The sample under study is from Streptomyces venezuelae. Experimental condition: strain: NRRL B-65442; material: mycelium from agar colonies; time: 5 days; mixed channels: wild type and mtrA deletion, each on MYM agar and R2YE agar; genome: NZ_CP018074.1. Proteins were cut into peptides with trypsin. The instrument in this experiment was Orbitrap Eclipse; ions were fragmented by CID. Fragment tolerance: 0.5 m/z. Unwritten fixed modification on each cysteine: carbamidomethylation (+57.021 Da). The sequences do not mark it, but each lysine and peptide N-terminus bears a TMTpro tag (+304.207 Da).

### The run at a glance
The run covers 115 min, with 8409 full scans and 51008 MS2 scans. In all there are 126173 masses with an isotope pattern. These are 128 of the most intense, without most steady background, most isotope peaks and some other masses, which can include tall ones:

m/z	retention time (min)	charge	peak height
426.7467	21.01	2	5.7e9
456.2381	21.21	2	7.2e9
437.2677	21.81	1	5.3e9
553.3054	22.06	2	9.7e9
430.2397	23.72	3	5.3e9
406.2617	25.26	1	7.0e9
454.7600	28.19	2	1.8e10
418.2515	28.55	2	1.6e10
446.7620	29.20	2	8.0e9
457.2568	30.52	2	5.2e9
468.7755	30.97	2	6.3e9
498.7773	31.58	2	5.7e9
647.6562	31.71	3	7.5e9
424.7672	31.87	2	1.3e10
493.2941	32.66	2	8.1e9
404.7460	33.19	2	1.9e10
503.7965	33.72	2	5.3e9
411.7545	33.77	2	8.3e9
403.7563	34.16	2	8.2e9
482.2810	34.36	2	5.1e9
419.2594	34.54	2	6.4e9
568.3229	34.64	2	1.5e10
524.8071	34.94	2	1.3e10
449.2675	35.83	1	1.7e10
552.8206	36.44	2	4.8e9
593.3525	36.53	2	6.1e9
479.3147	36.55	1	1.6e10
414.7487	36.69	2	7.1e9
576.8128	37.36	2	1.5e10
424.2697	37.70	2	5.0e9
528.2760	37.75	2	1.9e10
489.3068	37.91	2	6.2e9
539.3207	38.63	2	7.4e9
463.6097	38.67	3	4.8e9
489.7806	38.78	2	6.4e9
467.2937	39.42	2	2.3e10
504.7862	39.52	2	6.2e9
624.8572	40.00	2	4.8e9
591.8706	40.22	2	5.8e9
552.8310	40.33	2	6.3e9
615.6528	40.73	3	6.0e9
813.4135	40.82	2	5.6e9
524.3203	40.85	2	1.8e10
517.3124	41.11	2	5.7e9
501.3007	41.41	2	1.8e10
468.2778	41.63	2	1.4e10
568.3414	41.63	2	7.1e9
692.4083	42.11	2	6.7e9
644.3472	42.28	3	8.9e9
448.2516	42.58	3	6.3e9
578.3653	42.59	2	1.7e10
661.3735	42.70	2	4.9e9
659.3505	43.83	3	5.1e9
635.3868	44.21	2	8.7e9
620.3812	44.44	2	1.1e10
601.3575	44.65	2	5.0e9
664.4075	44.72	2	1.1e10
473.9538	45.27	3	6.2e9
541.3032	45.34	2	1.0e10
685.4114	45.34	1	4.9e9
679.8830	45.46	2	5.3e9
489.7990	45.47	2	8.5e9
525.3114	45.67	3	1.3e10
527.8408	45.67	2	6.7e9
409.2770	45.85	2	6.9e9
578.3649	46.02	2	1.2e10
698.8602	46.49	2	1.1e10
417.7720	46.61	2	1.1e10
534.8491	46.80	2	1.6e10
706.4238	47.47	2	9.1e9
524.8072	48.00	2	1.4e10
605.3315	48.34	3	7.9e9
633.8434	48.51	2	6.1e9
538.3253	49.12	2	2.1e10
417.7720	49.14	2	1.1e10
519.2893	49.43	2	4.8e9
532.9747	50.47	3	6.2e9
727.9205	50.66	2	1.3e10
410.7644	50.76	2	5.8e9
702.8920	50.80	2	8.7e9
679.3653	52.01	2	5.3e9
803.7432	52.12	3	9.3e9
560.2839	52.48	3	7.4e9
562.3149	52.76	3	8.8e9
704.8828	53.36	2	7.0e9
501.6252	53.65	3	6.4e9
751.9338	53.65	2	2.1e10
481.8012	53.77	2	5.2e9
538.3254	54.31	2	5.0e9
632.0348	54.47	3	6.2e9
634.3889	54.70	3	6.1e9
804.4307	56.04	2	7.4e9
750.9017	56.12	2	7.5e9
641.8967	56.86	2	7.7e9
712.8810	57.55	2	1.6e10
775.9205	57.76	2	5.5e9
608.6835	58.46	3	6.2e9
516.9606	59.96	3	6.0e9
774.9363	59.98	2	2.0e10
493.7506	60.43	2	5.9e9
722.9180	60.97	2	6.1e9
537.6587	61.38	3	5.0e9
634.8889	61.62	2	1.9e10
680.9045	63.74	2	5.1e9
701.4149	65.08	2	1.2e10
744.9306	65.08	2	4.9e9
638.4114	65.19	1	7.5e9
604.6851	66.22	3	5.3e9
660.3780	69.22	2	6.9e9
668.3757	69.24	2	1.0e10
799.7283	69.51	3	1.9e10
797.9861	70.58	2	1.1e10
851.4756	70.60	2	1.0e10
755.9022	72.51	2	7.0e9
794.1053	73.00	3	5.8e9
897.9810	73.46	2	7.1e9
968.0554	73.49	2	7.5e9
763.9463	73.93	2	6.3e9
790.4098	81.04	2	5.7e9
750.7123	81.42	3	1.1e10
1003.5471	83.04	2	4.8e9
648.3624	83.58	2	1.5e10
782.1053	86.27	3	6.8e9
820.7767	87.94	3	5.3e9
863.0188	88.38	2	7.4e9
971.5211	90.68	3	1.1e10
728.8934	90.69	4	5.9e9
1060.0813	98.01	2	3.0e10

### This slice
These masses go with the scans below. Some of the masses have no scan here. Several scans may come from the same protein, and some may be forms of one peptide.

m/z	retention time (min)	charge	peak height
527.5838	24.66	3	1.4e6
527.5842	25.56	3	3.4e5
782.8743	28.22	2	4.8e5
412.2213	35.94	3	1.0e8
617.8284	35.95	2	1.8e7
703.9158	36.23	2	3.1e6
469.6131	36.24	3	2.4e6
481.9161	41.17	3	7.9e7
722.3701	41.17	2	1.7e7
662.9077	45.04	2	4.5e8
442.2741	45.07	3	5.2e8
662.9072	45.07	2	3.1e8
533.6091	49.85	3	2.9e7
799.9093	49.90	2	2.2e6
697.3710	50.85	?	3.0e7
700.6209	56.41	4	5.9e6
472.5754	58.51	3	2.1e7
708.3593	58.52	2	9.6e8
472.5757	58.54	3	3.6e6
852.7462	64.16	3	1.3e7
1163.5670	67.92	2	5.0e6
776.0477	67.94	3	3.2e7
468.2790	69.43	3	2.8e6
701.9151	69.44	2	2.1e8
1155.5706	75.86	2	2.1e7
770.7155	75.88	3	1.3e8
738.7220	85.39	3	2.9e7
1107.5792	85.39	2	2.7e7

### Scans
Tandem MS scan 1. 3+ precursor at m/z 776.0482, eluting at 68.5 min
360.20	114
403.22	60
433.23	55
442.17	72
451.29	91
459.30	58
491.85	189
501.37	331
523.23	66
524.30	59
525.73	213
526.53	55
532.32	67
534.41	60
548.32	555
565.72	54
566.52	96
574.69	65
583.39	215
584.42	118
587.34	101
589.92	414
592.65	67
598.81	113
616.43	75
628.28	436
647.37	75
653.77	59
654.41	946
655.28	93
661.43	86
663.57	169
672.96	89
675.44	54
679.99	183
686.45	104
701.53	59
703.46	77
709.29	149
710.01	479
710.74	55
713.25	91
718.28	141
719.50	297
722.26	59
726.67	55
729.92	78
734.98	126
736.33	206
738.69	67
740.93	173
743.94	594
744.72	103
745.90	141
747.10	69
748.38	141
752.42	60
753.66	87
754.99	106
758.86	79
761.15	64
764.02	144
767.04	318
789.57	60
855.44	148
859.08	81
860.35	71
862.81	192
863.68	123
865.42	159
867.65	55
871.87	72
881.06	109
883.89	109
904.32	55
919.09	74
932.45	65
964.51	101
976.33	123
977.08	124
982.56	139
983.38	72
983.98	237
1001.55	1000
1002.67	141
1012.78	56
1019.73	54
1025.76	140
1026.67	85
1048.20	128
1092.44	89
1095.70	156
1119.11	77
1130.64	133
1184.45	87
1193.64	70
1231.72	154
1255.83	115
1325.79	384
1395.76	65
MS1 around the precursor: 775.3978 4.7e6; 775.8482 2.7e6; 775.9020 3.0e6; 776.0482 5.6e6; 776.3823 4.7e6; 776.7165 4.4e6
Proposed sequence: WGSTM[Oxidation]VLTEPDAGSDVGAGR
How sure: 98%
Annotated peaks:
360.20	y4
459.30	y5
501.37	y11²⁺
548.32	b2
616.43	y13²⁺
661.43	y7
672.96	y14²⁺
736.33	b4
789.57	y9
865.42	b5-H2O
964.51	b6-H2O
982.56	b6
983.38	b6 isotope
983.98	b16²⁺
1001.55	y11
1002.67	y11 isotope
1012.78	b17²⁺
1048.20	b18²⁺
1095.70	b7
1130.64	y12
1231.72	y13
1325.79	b9

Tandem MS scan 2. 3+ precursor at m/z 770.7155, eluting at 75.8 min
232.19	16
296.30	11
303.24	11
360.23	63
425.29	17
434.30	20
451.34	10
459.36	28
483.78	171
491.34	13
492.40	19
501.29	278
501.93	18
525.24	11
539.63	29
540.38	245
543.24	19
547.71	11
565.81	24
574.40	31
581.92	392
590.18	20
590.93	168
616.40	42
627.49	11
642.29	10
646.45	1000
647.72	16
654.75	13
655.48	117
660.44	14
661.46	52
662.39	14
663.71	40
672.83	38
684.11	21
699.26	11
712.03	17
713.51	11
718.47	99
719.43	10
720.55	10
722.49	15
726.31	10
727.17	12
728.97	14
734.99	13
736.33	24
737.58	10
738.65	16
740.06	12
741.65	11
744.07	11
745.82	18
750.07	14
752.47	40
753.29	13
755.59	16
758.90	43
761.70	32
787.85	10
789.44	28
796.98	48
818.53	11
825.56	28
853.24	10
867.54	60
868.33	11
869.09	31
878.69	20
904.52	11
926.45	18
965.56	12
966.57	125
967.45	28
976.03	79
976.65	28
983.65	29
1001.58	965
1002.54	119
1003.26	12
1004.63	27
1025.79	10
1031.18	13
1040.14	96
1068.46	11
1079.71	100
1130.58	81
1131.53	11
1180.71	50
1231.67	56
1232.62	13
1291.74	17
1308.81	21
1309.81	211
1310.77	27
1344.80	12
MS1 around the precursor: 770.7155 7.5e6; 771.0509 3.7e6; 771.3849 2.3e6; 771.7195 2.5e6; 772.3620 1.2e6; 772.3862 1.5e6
Compared with scan 1, this peptide measures about 16.00 Da lighter. The peaks in common include scan 1's y7, y9, y11, y11²⁺, y12, y13, y13²⁺ and y14²⁺. Shifted by that mass, divided by the ion's charge: scan 1's b6 to 966.57, b7 to 1079.71, b9 to 1309.81, b16²⁺ to 976.03, b17²⁺ to 1004.63.
Proposed sequence: WGSTMVLTEPDAGSDVGAGR
How sure: 99%
Annotated peaks:
360.23	y4
459.36	y5
483.78	b6²⁺
501.29	y11²⁺
540.38	b7²⁺
565.81	y12²⁺
574.40	y6
581.92	b8-H2O²⁺
590.93	b8²⁺
616.40	y13²⁺
646.45	b9-H2O²⁺
655.48	b9²⁺
661.46	y7
662.39	y7 isotope
672.83	y14²⁺
718.47	y8
719.43	y8 isotope
752.47	b11-H2O²⁺
761.70	b11²⁺
789.44	y9
796.98	b12²⁺
825.56	b13²⁺
867.54	b5
869.09	b14²⁺
966.57	b6
967.45	b6 isotope
976.03	b16²⁺
983.65	y11-H2O
1001.58	y11
1002.54	y11 isotope
1004.63	b17²⁺
1040.14	b18²⁺
1079.71	b7
1130.58	y12
1131.53	y12 isotope
1180.71	b8
1231.67	y13
1232.62	y13 isotope
1309.81	b9
1310.77	b9 isotope

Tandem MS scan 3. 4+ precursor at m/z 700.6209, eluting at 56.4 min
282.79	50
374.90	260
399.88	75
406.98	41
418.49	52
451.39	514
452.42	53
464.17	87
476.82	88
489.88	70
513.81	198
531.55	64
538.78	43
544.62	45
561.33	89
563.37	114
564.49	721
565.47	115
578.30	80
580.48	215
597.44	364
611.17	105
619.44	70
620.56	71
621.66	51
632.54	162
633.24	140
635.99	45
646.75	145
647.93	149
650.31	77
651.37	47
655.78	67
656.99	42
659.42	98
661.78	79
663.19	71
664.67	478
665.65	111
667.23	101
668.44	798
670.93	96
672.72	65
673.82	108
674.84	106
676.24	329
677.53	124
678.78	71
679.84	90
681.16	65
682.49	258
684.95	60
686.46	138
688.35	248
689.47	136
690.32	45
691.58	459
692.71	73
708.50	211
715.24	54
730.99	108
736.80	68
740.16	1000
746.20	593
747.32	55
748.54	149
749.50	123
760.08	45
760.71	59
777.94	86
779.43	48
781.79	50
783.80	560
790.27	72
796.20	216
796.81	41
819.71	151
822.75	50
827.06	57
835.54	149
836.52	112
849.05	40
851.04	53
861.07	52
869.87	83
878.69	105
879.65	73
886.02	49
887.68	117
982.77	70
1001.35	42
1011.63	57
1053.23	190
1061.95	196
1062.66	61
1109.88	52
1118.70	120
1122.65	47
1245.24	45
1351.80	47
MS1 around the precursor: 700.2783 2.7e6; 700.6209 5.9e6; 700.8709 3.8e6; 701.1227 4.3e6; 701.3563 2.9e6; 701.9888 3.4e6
Proposed sequence: VHAEGEVESEEHTPEGTLLK
How sure: 99%
Annotated peaks:
451.39	y1
452.42	y1 isotope
513.81	b7²⁺
564.49	y2
565.47	y2 isotope
580.48	b13³⁺
668.44	y15³⁺
677.53	y3
686.46	b10²⁺
708.50	b17³⁺
715.24	y10²⁺
746.20	b18³⁺
779.43	y11²⁺
783.80	b19³⁺
819.71	b12²⁺
835.54	y5
869.87	b13²⁺
878.69	y13-H2O²⁺
887.68	y13²⁺
1011.63	b16²⁺
1053.23	b17-H2O²⁺
1061.95	b17²⁺ or y7
1118.70	b18²⁺

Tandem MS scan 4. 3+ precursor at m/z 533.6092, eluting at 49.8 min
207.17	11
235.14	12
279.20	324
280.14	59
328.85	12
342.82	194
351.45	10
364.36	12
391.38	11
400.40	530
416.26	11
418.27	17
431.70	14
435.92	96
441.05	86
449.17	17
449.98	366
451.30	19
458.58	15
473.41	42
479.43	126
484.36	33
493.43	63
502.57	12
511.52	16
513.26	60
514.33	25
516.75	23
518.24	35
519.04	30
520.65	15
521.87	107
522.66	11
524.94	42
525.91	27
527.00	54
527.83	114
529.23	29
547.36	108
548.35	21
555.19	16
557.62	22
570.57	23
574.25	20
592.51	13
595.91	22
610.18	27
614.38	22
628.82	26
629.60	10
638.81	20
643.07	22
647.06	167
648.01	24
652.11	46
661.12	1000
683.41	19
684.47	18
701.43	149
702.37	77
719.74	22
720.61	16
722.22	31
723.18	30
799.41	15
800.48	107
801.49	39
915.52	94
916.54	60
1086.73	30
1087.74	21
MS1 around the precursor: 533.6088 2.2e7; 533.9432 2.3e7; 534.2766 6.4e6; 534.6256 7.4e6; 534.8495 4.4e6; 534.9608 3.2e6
Proposed sequence: LEHDVSTPHPY
How sure: 99%
Annotated peaks:
279.20	y2
342.82	b3²⁺
400.40	b4²⁺
441.05	b5-H2O²⁺ or b9³⁺
449.98	b5²⁺
484.36	b6-H2O²⁺
493.43	b6²⁺
513.26	y4
514.33	y4 isotope
527.00	y9²⁺
527.83	precursor-H2O³⁺
547.36	b2
548.35	b2 isotope
614.38	y5
661.12	b9²⁺
701.43	y6
702.37	y6 isotope
800.48	y7
801.49	y7 isotope
915.52	y8
916.54	y8 isotope
1086.73	b7
1087.74	b7 isotope

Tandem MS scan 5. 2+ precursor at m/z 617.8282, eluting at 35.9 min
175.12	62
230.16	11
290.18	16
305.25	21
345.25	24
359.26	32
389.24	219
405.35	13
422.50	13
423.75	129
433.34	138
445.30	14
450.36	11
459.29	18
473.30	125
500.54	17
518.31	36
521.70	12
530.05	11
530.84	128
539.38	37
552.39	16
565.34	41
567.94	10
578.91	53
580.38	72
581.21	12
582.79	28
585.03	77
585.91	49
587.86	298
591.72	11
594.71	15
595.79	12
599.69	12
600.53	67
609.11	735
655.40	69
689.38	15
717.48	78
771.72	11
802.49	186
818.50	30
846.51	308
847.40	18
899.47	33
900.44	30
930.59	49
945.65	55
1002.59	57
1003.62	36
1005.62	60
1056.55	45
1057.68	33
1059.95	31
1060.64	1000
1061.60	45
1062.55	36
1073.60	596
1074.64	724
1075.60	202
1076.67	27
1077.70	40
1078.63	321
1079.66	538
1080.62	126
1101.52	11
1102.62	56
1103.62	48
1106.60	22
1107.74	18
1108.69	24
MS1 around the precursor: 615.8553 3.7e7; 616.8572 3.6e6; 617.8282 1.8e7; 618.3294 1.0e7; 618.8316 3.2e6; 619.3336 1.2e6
Proposed sequence: QFHEVDR
How sure: 98%
Annotated peaks:
175.12	y1
290.18	y2
389.24	y3
423.75	b4²⁺
433.34	b1
473.30	b5²⁺
518.31	y4
530.84	b6²⁺
580.38	b2
581.21	b2 isotope
609.11	precursor-H2O²⁺
655.40	y5
717.48	b3
802.49	y6
818.50	a4
846.51	b4
847.40	b4 isotope
945.65	b5
1060.64	b6
1061.60	b6 isotope

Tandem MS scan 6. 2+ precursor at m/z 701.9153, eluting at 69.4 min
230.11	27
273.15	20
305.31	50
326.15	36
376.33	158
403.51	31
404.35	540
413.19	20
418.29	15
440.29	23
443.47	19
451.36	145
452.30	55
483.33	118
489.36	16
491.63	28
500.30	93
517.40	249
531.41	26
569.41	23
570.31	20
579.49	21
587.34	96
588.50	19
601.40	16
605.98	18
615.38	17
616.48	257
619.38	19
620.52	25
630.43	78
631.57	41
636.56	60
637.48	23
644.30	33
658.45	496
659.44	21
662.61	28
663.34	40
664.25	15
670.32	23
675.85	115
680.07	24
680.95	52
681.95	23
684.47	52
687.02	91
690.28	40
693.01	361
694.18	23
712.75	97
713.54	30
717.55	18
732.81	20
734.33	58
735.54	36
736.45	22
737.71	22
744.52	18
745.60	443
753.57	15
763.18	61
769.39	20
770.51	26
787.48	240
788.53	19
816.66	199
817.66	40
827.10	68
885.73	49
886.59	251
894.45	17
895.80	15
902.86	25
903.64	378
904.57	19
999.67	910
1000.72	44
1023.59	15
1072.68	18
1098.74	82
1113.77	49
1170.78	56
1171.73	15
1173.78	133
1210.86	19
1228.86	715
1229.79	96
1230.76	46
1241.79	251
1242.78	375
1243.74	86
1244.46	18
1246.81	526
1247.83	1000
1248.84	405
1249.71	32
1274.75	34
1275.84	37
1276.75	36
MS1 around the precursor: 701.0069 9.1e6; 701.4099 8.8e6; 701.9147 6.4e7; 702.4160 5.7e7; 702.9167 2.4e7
Proposed sequence: VLVEASPLDR
How sure: 99%
Annotated peaks:
376.33	a1
404.35	b1
483.33	y4-NH3
500.30	y4
517.40	b2
569.41	y5-H2O
587.34	y5
616.48	b3
658.45	y6
659.44	y6 isotope
693.01	precursor-H2O²⁺
745.60	b4
770.51	y7-NH3
787.48	y7
788.53	y7 isotope
816.66	b5
817.66	b5 isotope
885.73	b6-H2O
886.59	y8
903.64	b6
904.57	b6 isotope
999.67	y9
1000.72	b7
1113.77	b8
1228.86	b9
1229.79	b9 isotope

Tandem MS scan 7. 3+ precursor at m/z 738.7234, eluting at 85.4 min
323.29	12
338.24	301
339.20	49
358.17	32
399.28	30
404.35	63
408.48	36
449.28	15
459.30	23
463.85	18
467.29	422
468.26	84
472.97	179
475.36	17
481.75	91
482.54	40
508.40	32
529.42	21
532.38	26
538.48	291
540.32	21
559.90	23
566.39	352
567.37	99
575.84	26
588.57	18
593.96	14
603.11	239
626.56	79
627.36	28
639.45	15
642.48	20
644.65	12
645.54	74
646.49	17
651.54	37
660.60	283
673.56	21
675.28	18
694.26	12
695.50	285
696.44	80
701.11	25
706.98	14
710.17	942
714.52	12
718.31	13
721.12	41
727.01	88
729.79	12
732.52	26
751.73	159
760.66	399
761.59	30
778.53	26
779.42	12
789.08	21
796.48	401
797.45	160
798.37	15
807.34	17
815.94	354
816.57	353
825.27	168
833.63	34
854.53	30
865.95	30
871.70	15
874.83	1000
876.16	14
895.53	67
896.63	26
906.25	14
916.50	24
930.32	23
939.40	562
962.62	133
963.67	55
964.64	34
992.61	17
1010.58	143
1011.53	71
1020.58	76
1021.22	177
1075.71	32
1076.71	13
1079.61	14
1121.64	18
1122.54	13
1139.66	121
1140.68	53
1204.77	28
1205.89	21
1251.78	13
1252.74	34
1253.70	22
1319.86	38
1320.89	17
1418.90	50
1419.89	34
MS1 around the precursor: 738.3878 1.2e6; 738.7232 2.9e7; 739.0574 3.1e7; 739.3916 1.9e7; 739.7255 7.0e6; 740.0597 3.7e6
Proposed sequence: VAGLSTELEDVTEVEYR
How sure: 99%
Annotated peaks:
338.24	y2
404.35	b1
467.29	y3
468.26	y3 isotope
529.42	b8-H2O²⁺
532.38	b3
538.48	b8²⁺
566.39	y4
567.37	y4 isotope
603.11	b9²⁺
645.54	b4
646.49	b4 isotope
651.54	b10-H2O²⁺
660.60	b10²⁺
695.50	y5
696.44	y5 isotope
701.11	b11-H2O²⁺
710.17	b11²⁺
732.52	b5
751.73	b12-H2O²⁺
760.66	b12²⁺
778.53	y6-H2O
779.42	y6-H2O isotope
796.48	y6
797.45	y6 isotope
815.94	b13-H2O²⁺
825.27	b13²⁺
833.63	b6
874.83	b14²⁺
895.53	y7
896.63	y7 isotope
939.40	b15²⁺
962.62	b7
963.67	b7 isotope
1010.58	y8
1011.53	y8 isotope
1020.58	b16²⁺
1075.71	b8
1076.71	b8 isotope
1139.66	y9
1140.68	y9 isotope
1204.77	b9
1205.89	b9 isotope
1252.74	y10
1253.70	y10 isotope
1319.86	b10
1320.89	b10 isotope
1418.90	b11
1419.89	b11 isotope

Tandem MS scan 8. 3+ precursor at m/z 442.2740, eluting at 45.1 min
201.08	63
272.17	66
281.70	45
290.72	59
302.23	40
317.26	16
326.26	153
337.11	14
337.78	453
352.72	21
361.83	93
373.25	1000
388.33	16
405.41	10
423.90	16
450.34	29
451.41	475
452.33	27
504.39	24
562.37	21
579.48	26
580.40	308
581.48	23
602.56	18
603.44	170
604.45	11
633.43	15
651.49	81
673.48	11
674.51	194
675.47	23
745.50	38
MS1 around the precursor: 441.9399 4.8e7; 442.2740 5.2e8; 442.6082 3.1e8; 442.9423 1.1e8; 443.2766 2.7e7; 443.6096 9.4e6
Proposed sequence: GAAVAAEK
How sure: 99%
Annotated peaks:
290.72	y2²⁺
302.23	b4²⁺
326.26	y3²⁺
337.78	b5²⁺
361.83	y4²⁺
373.25	b6²⁺
451.41	y1
452.33	y1 isotope
504.39	b3
562.37	y2-H2O
580.40	y2
581.48	y2 isotope
603.44	b4
604.45	b4 isotope
651.49	y3
674.51	b5
675.47	b5 isotope
745.50	b6

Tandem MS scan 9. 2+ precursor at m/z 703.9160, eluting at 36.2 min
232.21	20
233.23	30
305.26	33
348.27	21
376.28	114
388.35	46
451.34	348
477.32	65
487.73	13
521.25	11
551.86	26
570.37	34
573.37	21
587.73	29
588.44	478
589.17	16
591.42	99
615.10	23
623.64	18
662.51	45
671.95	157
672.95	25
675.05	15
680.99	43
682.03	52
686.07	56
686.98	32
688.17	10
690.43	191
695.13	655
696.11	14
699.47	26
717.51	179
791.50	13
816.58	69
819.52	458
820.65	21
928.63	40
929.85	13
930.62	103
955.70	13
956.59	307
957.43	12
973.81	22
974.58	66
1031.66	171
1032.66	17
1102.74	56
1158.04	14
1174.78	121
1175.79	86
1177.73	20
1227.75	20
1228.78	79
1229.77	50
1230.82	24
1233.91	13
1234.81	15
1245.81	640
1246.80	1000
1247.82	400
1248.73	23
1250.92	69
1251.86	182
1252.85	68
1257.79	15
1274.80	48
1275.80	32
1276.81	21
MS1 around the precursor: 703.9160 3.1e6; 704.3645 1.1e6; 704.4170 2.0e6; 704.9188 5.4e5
Proposed sequence: ATNVEHK
How sure: 99%
Annotated peaks:
348.27	a1
376.28	b1
451.34	y1
477.32	b2
570.37	y2-H2O
573.37	b3-H2O
588.44	y2
591.42	b3
662.51	a4
690.43	b4
695.13	precursor-H2O²⁺
699.47	y3-H2O
717.51	y3
816.58	y4
819.52	b5
820.65	b5 isotope
928.63	a6
930.62	y5
956.59	b6
957.43	b6 isotope
1031.66	y6
1032.66	y6 isotope

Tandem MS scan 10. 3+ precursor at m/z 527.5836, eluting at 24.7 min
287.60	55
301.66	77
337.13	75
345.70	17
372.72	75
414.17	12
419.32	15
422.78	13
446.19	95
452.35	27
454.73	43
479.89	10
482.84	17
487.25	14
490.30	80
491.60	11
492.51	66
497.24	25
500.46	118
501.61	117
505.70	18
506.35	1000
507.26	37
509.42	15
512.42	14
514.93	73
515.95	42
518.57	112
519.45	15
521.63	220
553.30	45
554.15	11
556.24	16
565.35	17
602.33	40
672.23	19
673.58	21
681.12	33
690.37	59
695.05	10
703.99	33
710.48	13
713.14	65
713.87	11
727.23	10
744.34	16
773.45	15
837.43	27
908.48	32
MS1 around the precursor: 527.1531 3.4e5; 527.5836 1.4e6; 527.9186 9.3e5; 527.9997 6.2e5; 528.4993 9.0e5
Proposed sequence: CHAAM[Oxidation]HTYNR
How sure: 99%
Annotated peaks:
301.66	b2²⁺
372.72	b4²⁺
446.19	b5²⁺ or y7-NH3²⁺
452.35	y3
454.73	y7²⁺
490.30	y8²⁺
514.93	b6²⁺
521.63	precursor-H2O³⁺
553.30	y4
554.15	y4 isotope
602.33	b2
690.37	y5
703.99	b9²⁺
837.43	y6
908.48	y7

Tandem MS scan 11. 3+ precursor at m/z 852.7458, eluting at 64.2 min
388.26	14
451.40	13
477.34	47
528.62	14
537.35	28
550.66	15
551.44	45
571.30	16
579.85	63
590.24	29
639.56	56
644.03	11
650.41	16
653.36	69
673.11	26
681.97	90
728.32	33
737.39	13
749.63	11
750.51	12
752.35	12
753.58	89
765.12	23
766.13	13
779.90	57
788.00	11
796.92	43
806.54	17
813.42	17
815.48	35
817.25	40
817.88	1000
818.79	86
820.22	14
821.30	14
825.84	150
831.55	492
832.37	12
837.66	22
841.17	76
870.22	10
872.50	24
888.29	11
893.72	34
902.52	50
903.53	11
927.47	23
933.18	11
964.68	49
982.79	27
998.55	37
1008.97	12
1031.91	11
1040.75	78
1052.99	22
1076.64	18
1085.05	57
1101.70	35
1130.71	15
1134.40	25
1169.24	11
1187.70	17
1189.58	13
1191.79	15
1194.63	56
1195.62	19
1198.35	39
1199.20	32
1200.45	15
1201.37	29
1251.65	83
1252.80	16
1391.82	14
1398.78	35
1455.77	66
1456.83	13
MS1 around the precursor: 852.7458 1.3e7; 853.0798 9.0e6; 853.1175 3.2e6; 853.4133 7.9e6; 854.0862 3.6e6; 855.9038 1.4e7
Proposed sequence: GDLYPNHGFGPVANYM[Oxidation]DVNR
How sure: 99%
Annotated peaks:
477.34	b2
551.44	b7²⁺
579.85	b8²⁺
653.36	b9²⁺
673.11	b10-H2O²⁺
681.97	b10²⁺
753.58	b4
779.90	b12²⁺
796.92	y14²⁺
815.48	b13²⁺
872.50	b14²⁺
902.52	y16²⁺
927.47	y7
964.68	b6
998.55	y8
1040.75	y18²⁺
1085.05	b17²⁺
1101.70	b7
1194.63	y10
1195.62	y10 isotope
1251.65	y11
1252.80	y11 isotope
1398.78	y12
1455.77	y13
1456.83	y13 isotope

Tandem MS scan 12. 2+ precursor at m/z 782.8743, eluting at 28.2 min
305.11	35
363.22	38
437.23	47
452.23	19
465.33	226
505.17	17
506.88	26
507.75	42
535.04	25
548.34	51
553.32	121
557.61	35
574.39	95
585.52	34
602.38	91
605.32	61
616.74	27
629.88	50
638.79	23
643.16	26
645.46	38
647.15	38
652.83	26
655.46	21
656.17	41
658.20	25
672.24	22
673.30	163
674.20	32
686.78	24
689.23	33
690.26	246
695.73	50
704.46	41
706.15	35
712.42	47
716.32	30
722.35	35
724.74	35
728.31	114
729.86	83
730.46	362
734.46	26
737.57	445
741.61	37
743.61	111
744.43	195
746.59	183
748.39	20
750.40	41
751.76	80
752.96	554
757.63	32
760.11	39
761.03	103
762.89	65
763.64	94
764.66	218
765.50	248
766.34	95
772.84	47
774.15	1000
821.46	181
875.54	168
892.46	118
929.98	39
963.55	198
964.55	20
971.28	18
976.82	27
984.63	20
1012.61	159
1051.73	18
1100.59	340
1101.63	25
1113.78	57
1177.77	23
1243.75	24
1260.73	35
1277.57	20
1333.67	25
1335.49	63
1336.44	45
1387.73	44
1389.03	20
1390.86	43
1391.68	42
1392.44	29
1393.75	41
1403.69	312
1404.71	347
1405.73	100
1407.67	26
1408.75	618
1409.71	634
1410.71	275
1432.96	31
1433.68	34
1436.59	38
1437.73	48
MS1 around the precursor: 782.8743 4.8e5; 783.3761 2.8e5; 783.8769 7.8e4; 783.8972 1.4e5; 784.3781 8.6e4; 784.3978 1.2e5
Relative to scan 10, the neutral mass is about 15.99 Da lighter. The peaks in common include that scan's b2, y3, y4 and y5. Moved by the same mass: that scan's y6 to 821.46, y7 to 892.46.
Proposed sequence: CHAAMHTYNR
How sure: 99%
Annotated peaks:
437.23	a1
452.23	y3
465.33	b1
553.32	y4
574.39	a2
602.38	b2
645.46	a3
655.46	b3-H2O
673.30	b3 or y5-NH3
690.26	y5
744.43	b4
774.15	precursor-H2O²⁺
821.46	y6
875.54	b5
892.46	y7
963.55	y8
964.55	y8 isotope
1012.61	b6
1100.59	y9
1101.63	y9 isotope

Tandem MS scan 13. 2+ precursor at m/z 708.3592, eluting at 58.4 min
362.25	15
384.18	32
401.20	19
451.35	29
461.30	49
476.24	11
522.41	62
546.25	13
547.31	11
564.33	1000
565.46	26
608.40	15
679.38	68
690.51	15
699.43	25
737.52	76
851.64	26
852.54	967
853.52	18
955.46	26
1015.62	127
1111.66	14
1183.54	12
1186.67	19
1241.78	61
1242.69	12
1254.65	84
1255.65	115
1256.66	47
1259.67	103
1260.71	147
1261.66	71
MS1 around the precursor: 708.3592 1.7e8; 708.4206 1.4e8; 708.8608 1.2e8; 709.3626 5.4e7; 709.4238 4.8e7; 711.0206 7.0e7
Proposed sequence: GVFEDYPER
How sure: 99%
Annotated peaks:
362.25	b1
384.18	y3-NH3
461.30	b2
564.33	y4
565.46	y4 isotope
608.40	b3
679.38	y5
699.43	precursor-H2O²⁺
737.52	b4
852.54	b5
853.52	b5 isotope
955.46	y7
1015.62	b6
1241.78	b8
1242.69	b8 isotope

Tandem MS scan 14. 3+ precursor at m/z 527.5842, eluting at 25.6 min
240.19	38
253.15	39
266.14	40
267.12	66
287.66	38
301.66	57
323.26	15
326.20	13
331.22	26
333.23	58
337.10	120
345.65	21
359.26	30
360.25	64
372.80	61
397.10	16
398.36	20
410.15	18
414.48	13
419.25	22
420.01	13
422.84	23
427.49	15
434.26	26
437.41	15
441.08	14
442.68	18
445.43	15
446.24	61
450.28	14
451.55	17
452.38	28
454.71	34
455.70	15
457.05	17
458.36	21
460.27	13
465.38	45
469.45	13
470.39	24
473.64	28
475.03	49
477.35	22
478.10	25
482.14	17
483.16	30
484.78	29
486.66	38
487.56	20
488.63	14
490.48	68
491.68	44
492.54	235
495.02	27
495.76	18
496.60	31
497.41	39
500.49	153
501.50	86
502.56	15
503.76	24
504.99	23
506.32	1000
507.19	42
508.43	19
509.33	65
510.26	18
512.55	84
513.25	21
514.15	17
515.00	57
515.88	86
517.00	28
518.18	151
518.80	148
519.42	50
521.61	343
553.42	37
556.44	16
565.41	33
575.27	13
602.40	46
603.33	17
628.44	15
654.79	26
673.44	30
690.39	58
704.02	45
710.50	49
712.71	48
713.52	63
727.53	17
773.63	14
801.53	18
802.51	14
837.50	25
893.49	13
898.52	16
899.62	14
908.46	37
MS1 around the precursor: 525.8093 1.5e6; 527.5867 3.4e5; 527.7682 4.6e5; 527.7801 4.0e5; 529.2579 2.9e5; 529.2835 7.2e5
Same precursor as scan 10. Recurring here: that scan's b2, y4, y5, y6 and y7.
Proposed sequence: CHAAM[Oxidation]HTYNR
How sure: 99%
Annotated peaks:
465.38	b1
521.61	precursor-H2O³⁺
553.42	y4
602.40	b2
603.33	b2 isotope
690.39	y5
837.50	y6
908.46	y7

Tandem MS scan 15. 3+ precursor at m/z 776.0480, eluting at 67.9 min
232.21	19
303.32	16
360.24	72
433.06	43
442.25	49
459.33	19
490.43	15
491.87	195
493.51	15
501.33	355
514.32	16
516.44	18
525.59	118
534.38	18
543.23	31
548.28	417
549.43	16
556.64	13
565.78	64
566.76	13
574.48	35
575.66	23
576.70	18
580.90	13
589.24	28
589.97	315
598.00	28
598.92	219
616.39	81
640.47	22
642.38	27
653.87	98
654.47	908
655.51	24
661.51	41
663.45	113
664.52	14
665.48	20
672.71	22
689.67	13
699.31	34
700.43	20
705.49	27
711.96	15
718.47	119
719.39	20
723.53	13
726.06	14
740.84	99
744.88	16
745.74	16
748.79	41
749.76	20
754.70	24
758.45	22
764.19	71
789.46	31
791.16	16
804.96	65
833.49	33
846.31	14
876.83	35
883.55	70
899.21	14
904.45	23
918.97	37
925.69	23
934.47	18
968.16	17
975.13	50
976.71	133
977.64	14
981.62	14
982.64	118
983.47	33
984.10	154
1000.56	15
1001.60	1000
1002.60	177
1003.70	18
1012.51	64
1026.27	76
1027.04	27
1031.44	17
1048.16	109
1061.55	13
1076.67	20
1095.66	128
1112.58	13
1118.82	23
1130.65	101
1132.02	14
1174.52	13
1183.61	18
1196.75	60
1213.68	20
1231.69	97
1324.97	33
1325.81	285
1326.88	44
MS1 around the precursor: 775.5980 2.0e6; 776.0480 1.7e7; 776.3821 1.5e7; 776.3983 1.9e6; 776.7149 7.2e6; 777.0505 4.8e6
The same precursor as scan 1. Shared peaks include that scan's y4, y7, y9, y11, y11²⁺, y12, y13 and y13²⁺.
Proposed sequence: WGSTM[Oxidation]VLTEPDAGSDVGAGR
How sure: 98%
Annotated peaks:
360.24	y4
491.87	b6²⁺
501.33	y11²⁺
548.28	b2 or b7²⁺
565.78	y12²⁺
574.48	y6
598.92	b8²⁺
616.39	y13²⁺
661.51	y7
663.45	b9²⁺
718.47	y8
719.39	y8 isotope
789.46	y9
804.96	b12²⁺
833.49	b13²⁺
883.55	b5
904.45	y10
925.69	b15-H2O²⁺
975.13	b16-H2O²⁺
982.64	b6
983.47	b6 isotope
984.10	b16²⁺
1001.60	y11
1002.60	y11 isotope
1012.51	b17²⁺
1048.16	b18²⁺
1095.66	b7
1130.65	y12
1196.75	b8
1231.69	y13
1325.81	b9
1326.88	b9 isotope

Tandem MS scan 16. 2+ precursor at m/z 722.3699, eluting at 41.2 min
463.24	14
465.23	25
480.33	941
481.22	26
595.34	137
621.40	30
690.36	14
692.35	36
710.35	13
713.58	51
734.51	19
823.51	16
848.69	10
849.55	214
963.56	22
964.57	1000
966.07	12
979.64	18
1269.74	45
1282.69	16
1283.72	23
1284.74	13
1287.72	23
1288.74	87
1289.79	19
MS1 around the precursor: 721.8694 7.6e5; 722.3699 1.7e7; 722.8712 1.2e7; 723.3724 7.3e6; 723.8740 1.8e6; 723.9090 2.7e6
Proposed sequence: CGVIDDPAHR
How sure: 99%
Annotated peaks:
465.23	b1
480.33	y4
481.22	y4 isotope
595.34	y5
621.40	b3
692.35	y6-H2O
713.58	precursor-H2O²⁺
734.51	b4
849.55	b5
964.57	b6
1269.74	b9

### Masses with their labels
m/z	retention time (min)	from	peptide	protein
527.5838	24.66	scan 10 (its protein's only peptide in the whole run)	CHAAM[Oxidation]HTYNR	Transcription factor zinc-finger domain-containing protein (A0A5P2AYD8) (rests on one peptide)
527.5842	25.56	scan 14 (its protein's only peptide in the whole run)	CHAAM[Oxidation]HTYNR	Transcription factor zinc-finger domain-containing protein (A0A5P2AYD8) (rests on one peptide)
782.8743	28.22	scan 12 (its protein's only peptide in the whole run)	CHAAMHTYNR	Transcription factor zinc-finger domain-containing protein (A0A5P2AYD8) (rests on one peptide)
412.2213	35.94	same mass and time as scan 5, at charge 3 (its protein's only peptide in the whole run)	QFHEVDR	glgX (rests on one peptide)
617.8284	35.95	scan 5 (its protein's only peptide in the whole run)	QFHEVDR	glgX (rests on one peptide)
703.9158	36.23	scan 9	ATNVEHK	Broad-specificity linear acyl-CoA dehydrogenase FadE5 (A0A5P2AUE5)
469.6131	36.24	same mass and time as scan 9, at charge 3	ATNVEHK	Broad-specificity linear acyl-CoA dehydrogenase FadE5 (A0A5P2AUE5)
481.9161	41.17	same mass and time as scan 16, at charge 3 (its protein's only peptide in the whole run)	CGVIDDPAHR	Phosphatase (A0A5P2AX22) (rests on one peptide)
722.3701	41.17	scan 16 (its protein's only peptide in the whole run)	CGVIDDPAHR	Phosphatase (A0A5P2AX22) (rests on one peptide)
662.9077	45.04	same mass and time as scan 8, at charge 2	GAAVAAEK	Broad-specificity linear acyl-CoA dehydrogenase FadE5 (A0A5P2AUE5)
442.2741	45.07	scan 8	GAAVAAEK	Broad-specificity linear acyl-CoA dehydrogenase FadE5 (A0A5P2AUE5)
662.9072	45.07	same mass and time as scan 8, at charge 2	GAAVAAEK	Broad-specificity linear acyl-CoA dehydrogenase FadE5 (A0A5P2AUE5)
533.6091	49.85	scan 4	LEHDVSTPHPY	Glycosyl hydrolase family 109 protein (A0A5P2C6F9)
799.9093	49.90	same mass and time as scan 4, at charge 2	LEHDVSTPHPY	Glycosyl hydrolase family 109 protein (A0A5P2C6F9)
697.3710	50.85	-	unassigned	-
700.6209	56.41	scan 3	VHAEGEVESEEHTPEGTLLK	hflX
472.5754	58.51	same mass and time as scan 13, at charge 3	GVFEDYPER	Glycosyl hydrolase family 109 protein (A0A5P2C6F9)
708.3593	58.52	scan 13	GVFEDYPER	Glycosyl hydrolase family 109 protein (A0A5P2C6F9)
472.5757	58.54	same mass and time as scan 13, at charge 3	GVFEDYPER	Glycosyl hydrolase family 109 protein (A0A5P2C6F9)
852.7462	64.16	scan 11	GDLYPNHGFGPVANYM[Oxidation]DVNR	Glycosyl hydrolase family 109 protein (A0A5P2C6F9)
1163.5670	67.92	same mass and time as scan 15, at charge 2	WGSTM[Oxidation]VLTEPDAGSDVGAGR	Broad-specificity linear acyl-CoA dehydrogenase FadE5 (A0A5P2AUE5)
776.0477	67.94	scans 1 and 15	WGSTM[Oxidation]VLTEPDAGSDVGAGR	Broad-specificity linear acyl-CoA dehydrogenase FadE5 (A0A5P2AUE5)
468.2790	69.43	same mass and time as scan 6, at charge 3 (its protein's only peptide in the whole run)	VLVEASPLDR	DUF1768 domain-containing protein (A0A5P2D4C2) (rests on one peptide)
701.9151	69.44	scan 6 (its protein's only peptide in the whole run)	VLVEASPLDR	DUF1768 domain-containing protein (A0A5P2D4C2) (rests on one peptide)
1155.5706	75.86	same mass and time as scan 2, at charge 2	WGSTMVLTEPDAGSDVGAGR	Broad-specificity linear acyl-CoA dehydrogenase FadE5 (A0A5P2AUE5)
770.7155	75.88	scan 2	WGSTMVLTEPDAGSDVGAGR	Broad-specificity linear acyl-CoA dehydrogenase FadE5 (A0A5P2AUE5)
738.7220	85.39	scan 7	VAGLSTELEDVTEVEYR	hflX
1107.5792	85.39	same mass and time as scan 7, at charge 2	VAGLSTELEDVTEVEYR	hflX

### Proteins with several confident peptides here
- Scans 1, 2, 8, 9 and 15: 3 peptides of Broad-specificity linear acyl-CoA dehydrogenase FadE5 (DEJ46_20280, A0A5P2AUE5). These scans cover residues 158-177, 251-257 and 549-556 of its 609 residues.
- Scans 3 and 7: 2 peptides of GTPase HflX (hflX, A0A5P2ARE3). These scans cover residues 59-75 and 459-478 of its 497 residues.
- Scans 4, 11 and 13: 3 peptides of Glycosyl hydrolase family 109 protein (DEJ48_36245, A0A5P2C6F9). These scans cover residues 282-301, 357-367 and 378-386 of its 495 residues.